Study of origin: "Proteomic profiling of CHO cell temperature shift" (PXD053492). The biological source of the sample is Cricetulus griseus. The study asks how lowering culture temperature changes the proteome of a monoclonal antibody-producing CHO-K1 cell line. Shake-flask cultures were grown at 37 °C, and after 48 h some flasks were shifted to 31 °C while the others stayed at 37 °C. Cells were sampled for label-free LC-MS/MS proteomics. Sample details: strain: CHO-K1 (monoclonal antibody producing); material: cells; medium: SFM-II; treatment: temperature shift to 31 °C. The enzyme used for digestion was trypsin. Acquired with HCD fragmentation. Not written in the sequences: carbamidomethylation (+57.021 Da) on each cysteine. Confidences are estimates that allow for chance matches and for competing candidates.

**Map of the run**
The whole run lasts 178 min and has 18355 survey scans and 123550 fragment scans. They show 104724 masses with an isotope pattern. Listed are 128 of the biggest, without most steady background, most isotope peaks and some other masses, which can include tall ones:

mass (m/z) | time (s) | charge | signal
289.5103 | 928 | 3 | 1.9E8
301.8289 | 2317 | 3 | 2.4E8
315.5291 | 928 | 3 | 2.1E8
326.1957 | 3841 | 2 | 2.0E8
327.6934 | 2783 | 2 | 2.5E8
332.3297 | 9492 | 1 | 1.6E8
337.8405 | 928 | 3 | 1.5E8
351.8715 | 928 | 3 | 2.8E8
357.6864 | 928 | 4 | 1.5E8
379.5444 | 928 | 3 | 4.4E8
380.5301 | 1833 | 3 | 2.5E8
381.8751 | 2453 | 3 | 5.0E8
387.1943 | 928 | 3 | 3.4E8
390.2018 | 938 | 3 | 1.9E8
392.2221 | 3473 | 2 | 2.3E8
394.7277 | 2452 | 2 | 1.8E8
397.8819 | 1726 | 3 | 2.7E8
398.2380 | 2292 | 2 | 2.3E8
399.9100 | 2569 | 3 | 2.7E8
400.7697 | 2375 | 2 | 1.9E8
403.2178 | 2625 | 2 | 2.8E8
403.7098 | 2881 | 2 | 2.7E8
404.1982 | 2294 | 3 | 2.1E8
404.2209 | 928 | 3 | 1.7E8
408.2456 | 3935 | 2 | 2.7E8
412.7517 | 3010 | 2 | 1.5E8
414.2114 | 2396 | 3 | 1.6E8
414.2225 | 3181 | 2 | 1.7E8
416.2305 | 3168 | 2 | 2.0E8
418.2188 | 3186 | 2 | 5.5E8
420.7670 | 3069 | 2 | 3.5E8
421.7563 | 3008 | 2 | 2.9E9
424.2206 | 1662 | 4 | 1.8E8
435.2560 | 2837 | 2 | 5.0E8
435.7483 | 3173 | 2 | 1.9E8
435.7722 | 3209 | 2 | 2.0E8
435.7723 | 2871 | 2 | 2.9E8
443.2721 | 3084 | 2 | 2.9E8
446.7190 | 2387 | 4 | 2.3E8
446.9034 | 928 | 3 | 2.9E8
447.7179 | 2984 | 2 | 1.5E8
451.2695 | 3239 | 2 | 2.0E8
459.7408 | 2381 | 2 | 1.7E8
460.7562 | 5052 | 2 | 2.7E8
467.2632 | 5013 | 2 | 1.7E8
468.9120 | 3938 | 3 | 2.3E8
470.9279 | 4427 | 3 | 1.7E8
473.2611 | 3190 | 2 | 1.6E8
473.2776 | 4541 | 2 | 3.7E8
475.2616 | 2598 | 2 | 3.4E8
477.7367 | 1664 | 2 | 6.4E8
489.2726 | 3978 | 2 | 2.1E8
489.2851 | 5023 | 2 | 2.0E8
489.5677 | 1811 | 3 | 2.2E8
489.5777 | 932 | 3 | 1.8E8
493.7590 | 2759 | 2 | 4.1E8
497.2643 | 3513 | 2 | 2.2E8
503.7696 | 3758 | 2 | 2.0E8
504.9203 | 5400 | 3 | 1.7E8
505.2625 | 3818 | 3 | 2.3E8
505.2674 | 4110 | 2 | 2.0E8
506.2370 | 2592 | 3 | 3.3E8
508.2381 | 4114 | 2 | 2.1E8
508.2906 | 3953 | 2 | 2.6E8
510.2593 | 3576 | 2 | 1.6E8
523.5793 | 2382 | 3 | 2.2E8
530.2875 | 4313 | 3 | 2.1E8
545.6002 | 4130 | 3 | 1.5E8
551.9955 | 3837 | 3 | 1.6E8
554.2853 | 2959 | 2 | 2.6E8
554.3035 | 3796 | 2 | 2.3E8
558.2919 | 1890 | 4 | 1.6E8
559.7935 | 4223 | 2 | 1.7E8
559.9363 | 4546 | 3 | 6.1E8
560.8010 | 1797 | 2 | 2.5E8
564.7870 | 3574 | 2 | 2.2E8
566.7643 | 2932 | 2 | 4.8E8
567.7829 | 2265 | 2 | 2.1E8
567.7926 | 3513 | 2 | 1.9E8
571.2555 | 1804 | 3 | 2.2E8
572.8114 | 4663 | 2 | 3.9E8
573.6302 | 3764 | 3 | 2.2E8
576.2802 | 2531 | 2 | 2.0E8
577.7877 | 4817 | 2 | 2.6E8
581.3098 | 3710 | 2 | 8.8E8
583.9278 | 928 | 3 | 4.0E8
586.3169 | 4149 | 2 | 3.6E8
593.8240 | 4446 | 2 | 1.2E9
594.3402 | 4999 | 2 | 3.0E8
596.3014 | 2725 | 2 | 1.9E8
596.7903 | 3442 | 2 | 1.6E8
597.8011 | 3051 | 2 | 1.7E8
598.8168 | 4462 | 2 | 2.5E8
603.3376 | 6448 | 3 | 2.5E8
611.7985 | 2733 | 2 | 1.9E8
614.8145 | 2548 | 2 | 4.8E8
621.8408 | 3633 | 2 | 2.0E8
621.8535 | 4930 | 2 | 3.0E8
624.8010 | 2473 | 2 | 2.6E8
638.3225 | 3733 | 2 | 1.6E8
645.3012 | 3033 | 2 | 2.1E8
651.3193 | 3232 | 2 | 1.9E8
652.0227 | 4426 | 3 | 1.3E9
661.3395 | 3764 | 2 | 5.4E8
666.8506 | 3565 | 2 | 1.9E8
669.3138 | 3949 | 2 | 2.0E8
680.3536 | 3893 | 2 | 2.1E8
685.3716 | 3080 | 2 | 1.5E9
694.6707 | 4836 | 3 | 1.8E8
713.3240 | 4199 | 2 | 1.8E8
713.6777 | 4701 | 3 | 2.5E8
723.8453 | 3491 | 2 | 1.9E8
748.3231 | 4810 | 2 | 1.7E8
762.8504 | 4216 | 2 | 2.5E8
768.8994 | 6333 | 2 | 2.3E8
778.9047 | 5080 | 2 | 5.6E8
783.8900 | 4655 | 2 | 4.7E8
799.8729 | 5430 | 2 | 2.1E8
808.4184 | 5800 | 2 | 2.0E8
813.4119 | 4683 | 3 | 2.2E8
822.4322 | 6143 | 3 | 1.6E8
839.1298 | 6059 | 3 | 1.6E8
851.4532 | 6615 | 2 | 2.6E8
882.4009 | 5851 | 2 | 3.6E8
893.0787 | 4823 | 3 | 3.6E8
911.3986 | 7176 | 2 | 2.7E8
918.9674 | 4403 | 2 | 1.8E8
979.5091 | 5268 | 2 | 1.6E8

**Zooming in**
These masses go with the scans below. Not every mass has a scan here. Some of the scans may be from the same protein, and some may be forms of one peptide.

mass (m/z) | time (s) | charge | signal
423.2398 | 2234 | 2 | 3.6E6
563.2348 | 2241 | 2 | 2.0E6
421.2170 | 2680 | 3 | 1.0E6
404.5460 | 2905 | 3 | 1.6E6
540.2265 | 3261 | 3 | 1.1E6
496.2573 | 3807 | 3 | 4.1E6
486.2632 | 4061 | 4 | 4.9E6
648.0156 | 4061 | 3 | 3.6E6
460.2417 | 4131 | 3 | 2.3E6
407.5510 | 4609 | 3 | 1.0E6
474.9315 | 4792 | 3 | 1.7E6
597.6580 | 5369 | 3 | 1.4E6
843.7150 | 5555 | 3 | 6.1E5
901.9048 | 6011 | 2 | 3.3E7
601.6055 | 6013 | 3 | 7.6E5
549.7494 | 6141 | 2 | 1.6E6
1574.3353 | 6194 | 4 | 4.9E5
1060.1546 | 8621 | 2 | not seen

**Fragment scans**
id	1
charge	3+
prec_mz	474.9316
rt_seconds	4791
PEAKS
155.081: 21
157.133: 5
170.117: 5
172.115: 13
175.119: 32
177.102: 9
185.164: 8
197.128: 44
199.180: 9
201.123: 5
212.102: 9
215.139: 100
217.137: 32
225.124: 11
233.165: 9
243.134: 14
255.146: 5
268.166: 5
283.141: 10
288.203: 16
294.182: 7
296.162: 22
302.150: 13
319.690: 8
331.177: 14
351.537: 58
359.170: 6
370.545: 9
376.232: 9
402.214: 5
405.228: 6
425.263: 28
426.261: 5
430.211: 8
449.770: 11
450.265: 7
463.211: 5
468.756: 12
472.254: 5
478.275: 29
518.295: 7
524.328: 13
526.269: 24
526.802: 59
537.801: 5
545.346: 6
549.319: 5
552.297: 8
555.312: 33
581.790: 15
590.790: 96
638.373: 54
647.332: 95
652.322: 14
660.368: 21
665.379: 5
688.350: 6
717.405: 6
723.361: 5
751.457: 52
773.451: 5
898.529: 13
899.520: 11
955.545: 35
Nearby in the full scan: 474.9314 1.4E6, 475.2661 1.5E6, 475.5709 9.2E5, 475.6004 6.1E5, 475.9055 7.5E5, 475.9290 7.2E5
Fragment ions:
int. GP 155.08
y1 175.12
int. GPG 212.10
a2 215.14
b2-H2O 225.12
b2 243.13
int. AGPG 283.14
y2 288.20
b3-H2O 296.16
int. PGF 302.15
y5++ 319.69
int. GPGF 359.17
y10+++ 370.55
y6++ 376.23
y3 425.26
y7++ 449.77
y8++ 478.28
y9-NH3++ 518.30
y4 524.33
y9++ 526.80
y10++ 555.31
y5 638.37
y6 751.46
y7 898.53
y8 955.55
Possible peptides:
* EIAGPGFINVHLR (99%)
Source protein: Arginine--tRNA ligase, cytoplasmic (RARS1, P37880)

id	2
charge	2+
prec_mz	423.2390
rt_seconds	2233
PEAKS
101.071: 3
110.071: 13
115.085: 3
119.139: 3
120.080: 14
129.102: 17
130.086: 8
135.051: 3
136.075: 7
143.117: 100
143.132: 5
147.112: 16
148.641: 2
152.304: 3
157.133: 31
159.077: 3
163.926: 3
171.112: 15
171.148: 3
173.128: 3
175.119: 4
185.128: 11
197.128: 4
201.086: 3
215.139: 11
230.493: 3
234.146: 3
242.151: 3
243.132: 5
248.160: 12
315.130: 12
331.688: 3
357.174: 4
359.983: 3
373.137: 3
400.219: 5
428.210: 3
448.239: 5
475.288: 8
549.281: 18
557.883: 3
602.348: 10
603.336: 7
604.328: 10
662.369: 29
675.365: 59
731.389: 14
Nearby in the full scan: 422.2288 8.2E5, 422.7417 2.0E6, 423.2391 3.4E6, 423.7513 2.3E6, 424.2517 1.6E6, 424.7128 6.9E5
Fragment ions:
y1-H2O 129.10
y1-NH3 130.09
a2 143.12
y1 147.11
int. IA-CO 157.13
b2 171.11
int. IA 185.13
int. IT-H2O 197.13
int. AE 201.09
int. IT 215.14
b3 242.15
y2 248.16
int. AEN 315.13
int. ENI 357.17
int. IAEN 428.21
y4 475.29
y5 604.33
y6 675.37
Possible peptides:
* GIAENITK (98%)
Source protein: Arginine--tRNA ligase, cytoplasmic (RARS1, P37880)

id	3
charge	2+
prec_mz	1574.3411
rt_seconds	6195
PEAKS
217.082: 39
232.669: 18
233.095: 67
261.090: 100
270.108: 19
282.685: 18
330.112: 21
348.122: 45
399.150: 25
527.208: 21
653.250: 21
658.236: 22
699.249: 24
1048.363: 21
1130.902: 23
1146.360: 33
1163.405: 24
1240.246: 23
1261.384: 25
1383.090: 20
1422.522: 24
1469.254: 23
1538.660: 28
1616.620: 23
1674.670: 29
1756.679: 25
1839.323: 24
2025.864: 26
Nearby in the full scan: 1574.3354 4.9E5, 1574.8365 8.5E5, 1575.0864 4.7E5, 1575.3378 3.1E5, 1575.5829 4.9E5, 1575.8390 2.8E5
Fragment ions: no ion series assigned
Possible peptides: unidentified

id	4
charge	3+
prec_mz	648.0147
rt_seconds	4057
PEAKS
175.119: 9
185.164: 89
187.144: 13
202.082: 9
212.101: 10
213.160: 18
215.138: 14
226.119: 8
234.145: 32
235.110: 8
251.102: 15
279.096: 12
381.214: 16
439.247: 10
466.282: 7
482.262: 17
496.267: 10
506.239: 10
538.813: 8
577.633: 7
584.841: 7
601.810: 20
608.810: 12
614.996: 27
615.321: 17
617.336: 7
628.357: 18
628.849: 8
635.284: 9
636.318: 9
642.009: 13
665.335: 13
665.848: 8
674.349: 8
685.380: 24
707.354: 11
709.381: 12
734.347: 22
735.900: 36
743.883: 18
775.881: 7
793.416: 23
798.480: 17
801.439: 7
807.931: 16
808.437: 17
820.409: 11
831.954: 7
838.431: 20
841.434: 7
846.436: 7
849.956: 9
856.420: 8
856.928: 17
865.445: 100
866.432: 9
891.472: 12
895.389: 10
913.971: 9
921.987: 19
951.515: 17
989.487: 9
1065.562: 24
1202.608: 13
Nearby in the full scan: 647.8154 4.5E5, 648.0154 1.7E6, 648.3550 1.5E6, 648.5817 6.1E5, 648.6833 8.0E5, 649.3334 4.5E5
Fragment ions:
a2 185.16
int. IT-CO 187.14
b2 213.16
int. IT 215.14
y2 234.15
y3 381.21
b8++ 439.25
y4 482.26
b9++ 496.27
y10++ 601.81
b11-NH3++ 608.81
y16+++ 615.00
b11++ 617.34
parent-H2O+++ 642.01
b12-NH3++ 665.85
b12++ 674.35
y6 709.38
y13++ 743.88
y14++ 807.93
y14++ 13C 808.44
y7-H2O 820.41
y7 838.43
b15-NH3++ 846.44
y15-NH3++ 856.93
y15++ 865.45
y16++ 921.99
y8 951.52
y9 1065.56
y10 1202.61
Possible peptides:
* VIDKNGIHNLENITFSK (99%)
Source protein: Proteasome subunit beta (Psmb2, G3H9V0)

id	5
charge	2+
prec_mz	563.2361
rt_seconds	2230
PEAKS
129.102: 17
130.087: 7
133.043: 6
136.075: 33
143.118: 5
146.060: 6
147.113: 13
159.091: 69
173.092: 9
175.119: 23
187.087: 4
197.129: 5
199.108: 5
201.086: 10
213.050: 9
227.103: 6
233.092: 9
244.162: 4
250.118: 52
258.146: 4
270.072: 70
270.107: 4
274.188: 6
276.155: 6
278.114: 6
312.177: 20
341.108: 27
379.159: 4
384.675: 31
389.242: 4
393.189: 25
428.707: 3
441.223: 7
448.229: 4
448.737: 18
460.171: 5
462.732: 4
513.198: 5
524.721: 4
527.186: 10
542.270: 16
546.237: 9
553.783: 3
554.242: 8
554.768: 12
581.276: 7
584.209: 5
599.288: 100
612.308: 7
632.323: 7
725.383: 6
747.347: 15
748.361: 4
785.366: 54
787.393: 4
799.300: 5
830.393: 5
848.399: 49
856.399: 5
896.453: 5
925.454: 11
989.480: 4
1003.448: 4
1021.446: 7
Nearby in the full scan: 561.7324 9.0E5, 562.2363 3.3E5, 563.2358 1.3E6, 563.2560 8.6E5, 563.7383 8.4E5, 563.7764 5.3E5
Fragment ions:
immonium W 159.09
y1 175.12
b2 213.05
b3 270.07
y2 312.18
b4 341.11
y6-NH3++ 384.68
y6++ 393.19
y7++ 428.71
y3 441.22
b5 527.19
y4 542.27
y5-H2O 581.28
b6 584.21
y5 599.29
y6 785.37
y7 856.40
Possible peptides:
* DN(-nh3)GAWGTEHR (70%)
Source protein: Galectin-1 (LGALS1, P48538), if the peptide is right

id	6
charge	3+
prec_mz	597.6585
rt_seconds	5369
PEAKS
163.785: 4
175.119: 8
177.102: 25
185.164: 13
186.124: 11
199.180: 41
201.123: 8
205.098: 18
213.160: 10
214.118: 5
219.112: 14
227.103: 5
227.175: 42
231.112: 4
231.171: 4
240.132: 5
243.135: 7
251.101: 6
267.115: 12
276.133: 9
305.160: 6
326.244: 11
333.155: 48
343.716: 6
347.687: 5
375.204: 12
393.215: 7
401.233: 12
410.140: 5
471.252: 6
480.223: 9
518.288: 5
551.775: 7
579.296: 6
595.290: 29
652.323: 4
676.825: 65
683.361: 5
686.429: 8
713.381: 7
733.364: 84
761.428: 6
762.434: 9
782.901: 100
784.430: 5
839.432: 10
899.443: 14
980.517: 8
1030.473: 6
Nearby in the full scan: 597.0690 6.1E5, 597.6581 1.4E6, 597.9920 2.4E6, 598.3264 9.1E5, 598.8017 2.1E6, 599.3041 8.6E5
Fragment ions:
y1 175.12
int. LV-CO 185.16
a2 199.18
int. LV 213.16
b2 227.18
int. EL 243.14
int. YS 251.10
b3 326.24
y5++ 343.72
y6++ 401.23
y9++ 551.78
y10++ 595.29
y11++ 676.83
y5 686.43
y12++ 733.36
y13++ 782.90
y6-NH3 784.43
y14++ 839.43
Possible peptides:
* LLVLYSGEDDELLRR (99%)
Source protein: Protein unc-45 homolog A (Unc45a, A0A9J7FQL1)

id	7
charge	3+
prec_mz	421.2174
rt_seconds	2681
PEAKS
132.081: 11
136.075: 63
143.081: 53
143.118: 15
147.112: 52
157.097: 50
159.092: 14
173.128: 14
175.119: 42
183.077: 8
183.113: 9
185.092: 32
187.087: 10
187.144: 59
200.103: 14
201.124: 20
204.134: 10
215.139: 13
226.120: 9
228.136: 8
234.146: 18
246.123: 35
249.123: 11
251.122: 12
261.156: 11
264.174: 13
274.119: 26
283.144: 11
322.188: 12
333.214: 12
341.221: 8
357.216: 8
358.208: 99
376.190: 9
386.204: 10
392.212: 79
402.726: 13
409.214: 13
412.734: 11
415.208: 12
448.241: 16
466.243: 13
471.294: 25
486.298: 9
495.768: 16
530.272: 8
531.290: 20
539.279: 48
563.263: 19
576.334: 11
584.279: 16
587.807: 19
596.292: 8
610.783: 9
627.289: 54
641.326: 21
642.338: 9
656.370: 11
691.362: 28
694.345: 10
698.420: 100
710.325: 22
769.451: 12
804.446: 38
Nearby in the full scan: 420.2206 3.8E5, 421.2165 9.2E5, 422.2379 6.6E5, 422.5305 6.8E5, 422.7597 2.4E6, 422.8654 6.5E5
Fragment ions:
y1 147.11
a2 157.10
immonium W 159.09
b2 185.09
y2 234.15
y3 333.21
y7++ 402.73
parent-H2O+++ 415.21
y4 448.24
y8++ 495.77
y9-H2O++ 530.27
y9++ 539.28
y5 576.33
y10++ 587.81
y6 691.36
y7 804.45
Possible peptides:
* SPSWIDKDVSK (99%)
Source protein: Peroxisomal biogenesis factor 3 (Pex3, G3H6X1)

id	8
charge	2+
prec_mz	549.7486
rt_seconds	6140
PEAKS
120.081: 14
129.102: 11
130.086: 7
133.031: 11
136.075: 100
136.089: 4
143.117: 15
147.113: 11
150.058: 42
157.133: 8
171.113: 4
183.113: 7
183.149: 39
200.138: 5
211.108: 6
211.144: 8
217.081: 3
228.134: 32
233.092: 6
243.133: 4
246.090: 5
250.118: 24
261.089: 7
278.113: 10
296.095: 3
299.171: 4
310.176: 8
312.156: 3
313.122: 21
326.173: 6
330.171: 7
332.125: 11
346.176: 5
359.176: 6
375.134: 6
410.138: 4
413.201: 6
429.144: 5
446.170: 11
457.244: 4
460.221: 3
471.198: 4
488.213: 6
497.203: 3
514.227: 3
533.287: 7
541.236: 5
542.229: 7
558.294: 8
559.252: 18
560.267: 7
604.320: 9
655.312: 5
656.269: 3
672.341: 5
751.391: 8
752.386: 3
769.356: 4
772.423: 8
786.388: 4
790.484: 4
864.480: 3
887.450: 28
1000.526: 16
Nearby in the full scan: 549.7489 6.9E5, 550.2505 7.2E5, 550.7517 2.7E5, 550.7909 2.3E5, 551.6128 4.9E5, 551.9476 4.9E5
Fragment ions:
immonium Y 136.08
y1 150.06
a2 200.14
b2-NH3 211.11
b2 228.13
int. NM 246.09
int. NY-CO 250.12
int. ME 261.09
int. NY 278.11
int. AIN 299.17
y2 313.12
int. MEA 332.13
b3 359.18
int. NME 375.13
y3-NH3 410.14
int. NMEA 446.17
a4 460.22
b4-NH3 471.20
b4 488.21
parent-NH3++ 541.24
b5-NH3 542.23
b5 559.25
b6-NH3 655.31
b6 672.34
b7-NH3 769.36
b7 786.39
Possible peptides:
* LNMEAINYM (99%)
Source protein: Galectin-1 (LGALS1, P48538)

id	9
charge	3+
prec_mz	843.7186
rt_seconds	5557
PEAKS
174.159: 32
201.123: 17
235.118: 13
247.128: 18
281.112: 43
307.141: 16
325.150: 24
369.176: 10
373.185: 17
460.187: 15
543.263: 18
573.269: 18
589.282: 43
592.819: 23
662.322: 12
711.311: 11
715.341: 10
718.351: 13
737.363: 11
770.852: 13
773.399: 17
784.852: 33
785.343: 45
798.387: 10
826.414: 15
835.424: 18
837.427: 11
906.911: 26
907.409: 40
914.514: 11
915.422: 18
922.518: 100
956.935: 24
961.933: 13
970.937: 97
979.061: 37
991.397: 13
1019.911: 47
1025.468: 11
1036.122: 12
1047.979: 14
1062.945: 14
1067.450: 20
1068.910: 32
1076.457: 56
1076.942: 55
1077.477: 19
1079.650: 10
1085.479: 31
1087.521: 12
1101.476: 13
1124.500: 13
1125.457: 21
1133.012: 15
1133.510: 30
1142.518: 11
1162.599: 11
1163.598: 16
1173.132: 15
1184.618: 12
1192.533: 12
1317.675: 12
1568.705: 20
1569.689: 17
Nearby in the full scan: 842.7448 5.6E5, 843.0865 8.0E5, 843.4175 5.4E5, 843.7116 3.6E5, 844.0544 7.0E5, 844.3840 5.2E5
Fragment ions:
y2 247.13
y6 589.28
b13++ 711.31
b14++ 784.85
b16++ 906.91
b16++ 13C 907.41
b17-H2O++ 961.93
b17++ 970.94
b19++ 1047.98
b10 1124.50
b21-H2O++ 1133.01
b21-NH3++ 1133.51
b14 1568.71
Possible peptides:
* DNGAWGTEHREPAFPFQPGSTVE (80%)
Source protein: Galectin-1 (LGALS1, P48538), if the peptide is right

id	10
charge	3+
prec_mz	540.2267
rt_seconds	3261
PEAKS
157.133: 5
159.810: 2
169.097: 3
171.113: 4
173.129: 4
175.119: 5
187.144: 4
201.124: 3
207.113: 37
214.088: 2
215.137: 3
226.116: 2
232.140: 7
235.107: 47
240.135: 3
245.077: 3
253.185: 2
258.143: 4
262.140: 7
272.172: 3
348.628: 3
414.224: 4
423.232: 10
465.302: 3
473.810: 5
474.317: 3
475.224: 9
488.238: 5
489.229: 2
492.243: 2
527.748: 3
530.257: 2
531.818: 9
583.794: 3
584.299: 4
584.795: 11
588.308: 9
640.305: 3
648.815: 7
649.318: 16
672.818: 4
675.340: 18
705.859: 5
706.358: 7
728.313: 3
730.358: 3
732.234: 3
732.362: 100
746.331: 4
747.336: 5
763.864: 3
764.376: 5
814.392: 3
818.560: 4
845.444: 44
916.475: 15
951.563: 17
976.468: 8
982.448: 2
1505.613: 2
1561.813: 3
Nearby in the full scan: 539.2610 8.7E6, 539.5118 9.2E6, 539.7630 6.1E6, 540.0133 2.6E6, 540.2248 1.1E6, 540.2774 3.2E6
Fragment ions: no ion series assigned
Possible peptides: no peptide assigned

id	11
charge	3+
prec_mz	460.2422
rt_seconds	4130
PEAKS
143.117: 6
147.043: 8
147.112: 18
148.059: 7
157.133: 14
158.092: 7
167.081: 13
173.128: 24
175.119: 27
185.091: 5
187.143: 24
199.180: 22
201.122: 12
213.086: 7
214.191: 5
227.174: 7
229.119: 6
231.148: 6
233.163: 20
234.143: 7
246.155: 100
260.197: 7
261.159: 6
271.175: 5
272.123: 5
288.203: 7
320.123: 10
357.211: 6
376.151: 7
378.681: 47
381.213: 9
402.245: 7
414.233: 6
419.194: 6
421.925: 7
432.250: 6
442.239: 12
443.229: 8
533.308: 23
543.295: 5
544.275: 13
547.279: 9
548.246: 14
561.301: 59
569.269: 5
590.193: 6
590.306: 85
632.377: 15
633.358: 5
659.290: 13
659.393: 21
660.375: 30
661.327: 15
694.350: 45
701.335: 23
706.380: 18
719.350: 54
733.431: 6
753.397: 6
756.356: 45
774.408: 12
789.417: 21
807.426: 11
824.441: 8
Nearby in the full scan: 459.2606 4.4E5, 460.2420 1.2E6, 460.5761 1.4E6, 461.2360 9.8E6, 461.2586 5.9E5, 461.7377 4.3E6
Fragment ions:
y1-NH3 158.09
y1 175.12
a2 214.19
y2-NH3 271.18
y2 288.20
int. DGF 320.12
b3 357.21
y3 402.25
b4 414.23
int. DGFV 419.19
y4-NH3 442.24
a5 533.31
b5-H2O 543.30
b5-NH3 544.28
b5 561.30
y10++ 569.27
y5 590.31
a6 632.38
b6 660.38
y6-H2O 701.34
y6 719.35
b7 789.42
Possible peptides:
* KIDGFVEMGNIR (99%)
Source protein: Lysosome membrane protein 2 isoform X2 (Scarb2, A0A8C2QIA3)

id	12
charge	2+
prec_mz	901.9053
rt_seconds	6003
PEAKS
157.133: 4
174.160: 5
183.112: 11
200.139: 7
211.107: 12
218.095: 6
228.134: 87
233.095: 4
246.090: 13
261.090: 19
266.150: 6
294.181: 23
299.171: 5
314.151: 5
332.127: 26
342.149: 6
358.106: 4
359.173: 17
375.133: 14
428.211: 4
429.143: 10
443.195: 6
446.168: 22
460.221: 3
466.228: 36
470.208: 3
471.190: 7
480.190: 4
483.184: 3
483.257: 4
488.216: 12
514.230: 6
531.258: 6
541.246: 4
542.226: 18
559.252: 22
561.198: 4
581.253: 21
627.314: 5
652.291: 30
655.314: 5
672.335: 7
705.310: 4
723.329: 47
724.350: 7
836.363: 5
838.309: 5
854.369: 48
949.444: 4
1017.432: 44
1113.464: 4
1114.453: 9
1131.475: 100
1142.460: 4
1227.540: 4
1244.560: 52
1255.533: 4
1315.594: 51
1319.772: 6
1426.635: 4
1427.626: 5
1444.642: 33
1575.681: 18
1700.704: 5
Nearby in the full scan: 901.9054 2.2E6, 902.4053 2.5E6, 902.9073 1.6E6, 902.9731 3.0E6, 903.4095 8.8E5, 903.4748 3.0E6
Relative to scan 8, this peptide measures about 704.31 Da heavier. Recurring here: that scan's b2, b3, b4, b5 and b6. Shifted by that mass: scan 8's y1 to 854.37 (y8 here), y2 to 1017.43 (y9 here).
Fragment ions:
a2 200.14
b2-NH3 211.11
int. NM-CO 218.10
b2 228.13
int. ME-CO 233.10
int. NM 246.09
int. ME 261.09
y2 294.18
int. AIN 299.17
int. MEA 332.13
b3-NH3 342.15
b3 359.17
int. NME 375.13
int. EAIN 428.21
int. NMEA 446.17
a4 460.22
y4 466.23
b4-H2O 470.21
b4-NH3 471.19
int. NYMA 480.19
b4 488.22
a5 531.26
b5-H2O 541.25
b5-NH3 542.23
b5 559.25
y5 581.25
y6 652.29
b6-NH3 655.31
b6 672.34
y7 723.33
y8-H2O 836.36
y8 854.37
b8 949.44
y9 1017.43
y10-H2O 1113.46
y10-NH3 1114.45
y10 1131.48
y11-NH3 1227.54
y11 1244.56
y12 1315.59
y13-H2O 1426.64
y13-H2O 13C 1427.63
y13 1444.64
y14 1575.68
Possible peptides:
* LNMEAINYMAADGDFK (99%)
Source protein: Galectin-1 (LGALS1, P48538)

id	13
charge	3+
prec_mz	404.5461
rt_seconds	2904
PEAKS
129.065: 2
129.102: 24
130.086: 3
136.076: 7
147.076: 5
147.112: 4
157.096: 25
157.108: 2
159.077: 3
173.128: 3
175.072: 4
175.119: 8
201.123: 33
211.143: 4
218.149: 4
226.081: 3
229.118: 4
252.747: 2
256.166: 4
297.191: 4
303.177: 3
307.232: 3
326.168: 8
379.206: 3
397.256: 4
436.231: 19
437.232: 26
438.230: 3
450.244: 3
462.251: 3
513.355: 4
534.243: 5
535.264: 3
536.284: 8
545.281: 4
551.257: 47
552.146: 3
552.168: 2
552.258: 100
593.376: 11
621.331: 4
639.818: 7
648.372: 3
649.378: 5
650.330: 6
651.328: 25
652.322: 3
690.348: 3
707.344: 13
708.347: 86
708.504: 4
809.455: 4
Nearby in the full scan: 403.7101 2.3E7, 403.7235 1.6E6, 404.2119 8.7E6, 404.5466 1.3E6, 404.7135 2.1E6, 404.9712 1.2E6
Fragment ions: no ion series assigned
Possible peptides: unidentified

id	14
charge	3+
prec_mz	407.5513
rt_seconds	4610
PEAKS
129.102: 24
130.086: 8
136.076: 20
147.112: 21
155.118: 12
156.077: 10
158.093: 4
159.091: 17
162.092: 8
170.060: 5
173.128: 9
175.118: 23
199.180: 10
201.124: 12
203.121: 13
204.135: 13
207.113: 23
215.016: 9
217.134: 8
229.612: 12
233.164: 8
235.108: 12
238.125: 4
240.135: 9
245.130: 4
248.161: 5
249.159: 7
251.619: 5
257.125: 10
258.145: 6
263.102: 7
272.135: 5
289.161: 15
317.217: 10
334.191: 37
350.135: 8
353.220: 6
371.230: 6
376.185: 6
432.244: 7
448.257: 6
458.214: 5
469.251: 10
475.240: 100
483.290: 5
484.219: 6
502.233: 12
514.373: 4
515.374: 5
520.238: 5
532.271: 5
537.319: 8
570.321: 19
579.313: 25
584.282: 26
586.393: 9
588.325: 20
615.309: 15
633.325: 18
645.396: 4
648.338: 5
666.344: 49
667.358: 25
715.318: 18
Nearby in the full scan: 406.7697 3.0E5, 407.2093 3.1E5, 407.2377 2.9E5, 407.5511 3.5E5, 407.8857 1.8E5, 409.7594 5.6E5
Fragment ions:
y1-NH3 158.09
immonium W 159.09
y1 175.12
y3-NH3++ 229.61
y3++ 238.13
b2-H2O 240.14
b4-H2O++ 251.62
b2 258.15
y2-NH3 272.14
y2 289.16
int. FDL 376.19
y3-NH3 458.21
y3 475.24
b4-H2O 502.23
b4 520.24
y4 588.33
b5-H2O 615.31
b5 633.33
Possible peptides:
* EKFDLIWNR (99%)
Source protein: ATP synthase mitochondrial F1 complex assembly factor 1 (Atpaf1, G3GYU5)

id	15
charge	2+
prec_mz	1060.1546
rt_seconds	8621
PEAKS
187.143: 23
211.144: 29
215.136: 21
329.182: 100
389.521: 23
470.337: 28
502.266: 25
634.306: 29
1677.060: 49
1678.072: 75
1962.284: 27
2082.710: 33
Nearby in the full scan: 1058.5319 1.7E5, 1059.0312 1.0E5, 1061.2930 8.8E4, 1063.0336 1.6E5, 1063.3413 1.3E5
Fragment ions:
a2 187.14
int. IP 211.14
b2 215.14
b3 329.18
y4 470.34
y15 1677.06
y15 13C 1678.07
Possible peptides:
* TINIPLLTVVELTQLPLLK as its M+1 isotope (60%)
Source protein: Lysosome membrane protein 2 isoform X2 (Scarb2, A0A8C2QIA3), if the peptide is right

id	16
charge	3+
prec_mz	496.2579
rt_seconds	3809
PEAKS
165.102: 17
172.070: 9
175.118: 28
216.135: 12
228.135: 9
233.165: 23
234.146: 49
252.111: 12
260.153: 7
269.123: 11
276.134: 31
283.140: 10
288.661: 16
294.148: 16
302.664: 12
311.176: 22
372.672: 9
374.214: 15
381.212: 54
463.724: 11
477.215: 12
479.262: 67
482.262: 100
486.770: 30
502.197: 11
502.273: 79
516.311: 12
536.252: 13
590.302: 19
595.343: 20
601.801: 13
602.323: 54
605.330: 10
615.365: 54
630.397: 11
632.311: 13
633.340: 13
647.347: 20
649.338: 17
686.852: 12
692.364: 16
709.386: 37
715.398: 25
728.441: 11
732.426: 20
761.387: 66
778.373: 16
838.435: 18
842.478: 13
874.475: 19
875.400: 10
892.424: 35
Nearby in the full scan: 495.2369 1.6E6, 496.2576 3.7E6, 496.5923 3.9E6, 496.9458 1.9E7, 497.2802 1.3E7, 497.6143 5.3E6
Against scan 4, the neutral mass is about 455.27 Da lighter. Recurring here: that scan's y2, y3, y4, y6, y7 and y10++.
Fragment ions:
b2 172.07
y2-H2O 216.14
y2 234.15
y3 381.21
y4 482.26
b5 536.25
y5 595.34
y10++ 601.80
b6-NH3 632.31
b6 649.34
y12++ 686.85
y6-NH3 692.36
y6 709.39
b7 778.37
y7 838.44
b8-NH3 875.40
b8 892.42
Possible peptides:
* NGIHNLENITFSK (99%)
Source protein: Proteasome subunit beta (Psmb2, G3H9V0)
Likely co-fragmented peptide: HEVLPANLIQAQR (3+), giving y1 175.12, y3 374.21, b4 479.26, y4 502.27, b6 647.35, y6 728.44, b7 761.39, y7 842.48, b8 874.48

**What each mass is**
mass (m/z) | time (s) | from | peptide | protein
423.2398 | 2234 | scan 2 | GIAENITK | RARS1
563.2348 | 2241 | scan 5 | DN(-nh3)GAWGTEHR (uncertain) | LGALS1, if the peptide is right
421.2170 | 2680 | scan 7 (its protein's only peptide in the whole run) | SPSWIDKDVSK | Pex3 (rests on one peptide)
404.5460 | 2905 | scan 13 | unlabelled | -
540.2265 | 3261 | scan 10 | unlabelled | -
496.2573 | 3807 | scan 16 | NGIHNLENITFSK | Psmb2
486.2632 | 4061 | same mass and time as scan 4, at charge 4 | VIDKNGIHNLENITFSK | Psmb2
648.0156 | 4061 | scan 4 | VIDKNGIHNLENITFSK | Psmb2
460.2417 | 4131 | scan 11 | KIDGFVEMGNIR | Scarb2
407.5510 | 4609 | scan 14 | EKFDLIWNR | Atpaf1
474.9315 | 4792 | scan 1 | EIAGPGFINVHLR | RARS1
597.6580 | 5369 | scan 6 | LLVLYSGEDDELLRR | Unc45a
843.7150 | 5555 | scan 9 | DNGAWGTEHREPAFPFQPGSTVE (uncertain) | LGALS1, if the peptide is right
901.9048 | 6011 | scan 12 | LNMEAINYMAADGDFK | LGALS1
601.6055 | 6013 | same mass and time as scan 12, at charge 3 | LNMEAINYMAADGDFK | LGALS1
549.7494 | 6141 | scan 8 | LNMEAINYM | LGALS1
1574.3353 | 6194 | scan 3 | unlabelled | -
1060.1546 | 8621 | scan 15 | TINIPLLTVVELTQLPLLK as its M+1 isotope (uncertain) | Scarb2, if the peptide is right

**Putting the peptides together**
- Scans 1 and 2: 2 peptides of Arginine--tRNA ligase, cytoplasmic (RARS1, P37880). These scans cover residues 137-144 and 156-168 of its 661 residues.
- Scans 4 and 16: 2 peptides of Proteasome subunit beta (Psmb2, G3H9V0). These scans cover residues 182-198 of its 201 residues.
- Scans 8 and 12: 2 peptides of Galectin-1 (LGALS1, P48538). These scans cover residues 113-128 of its 135 residues. Scans 5 and 9 may belong here too.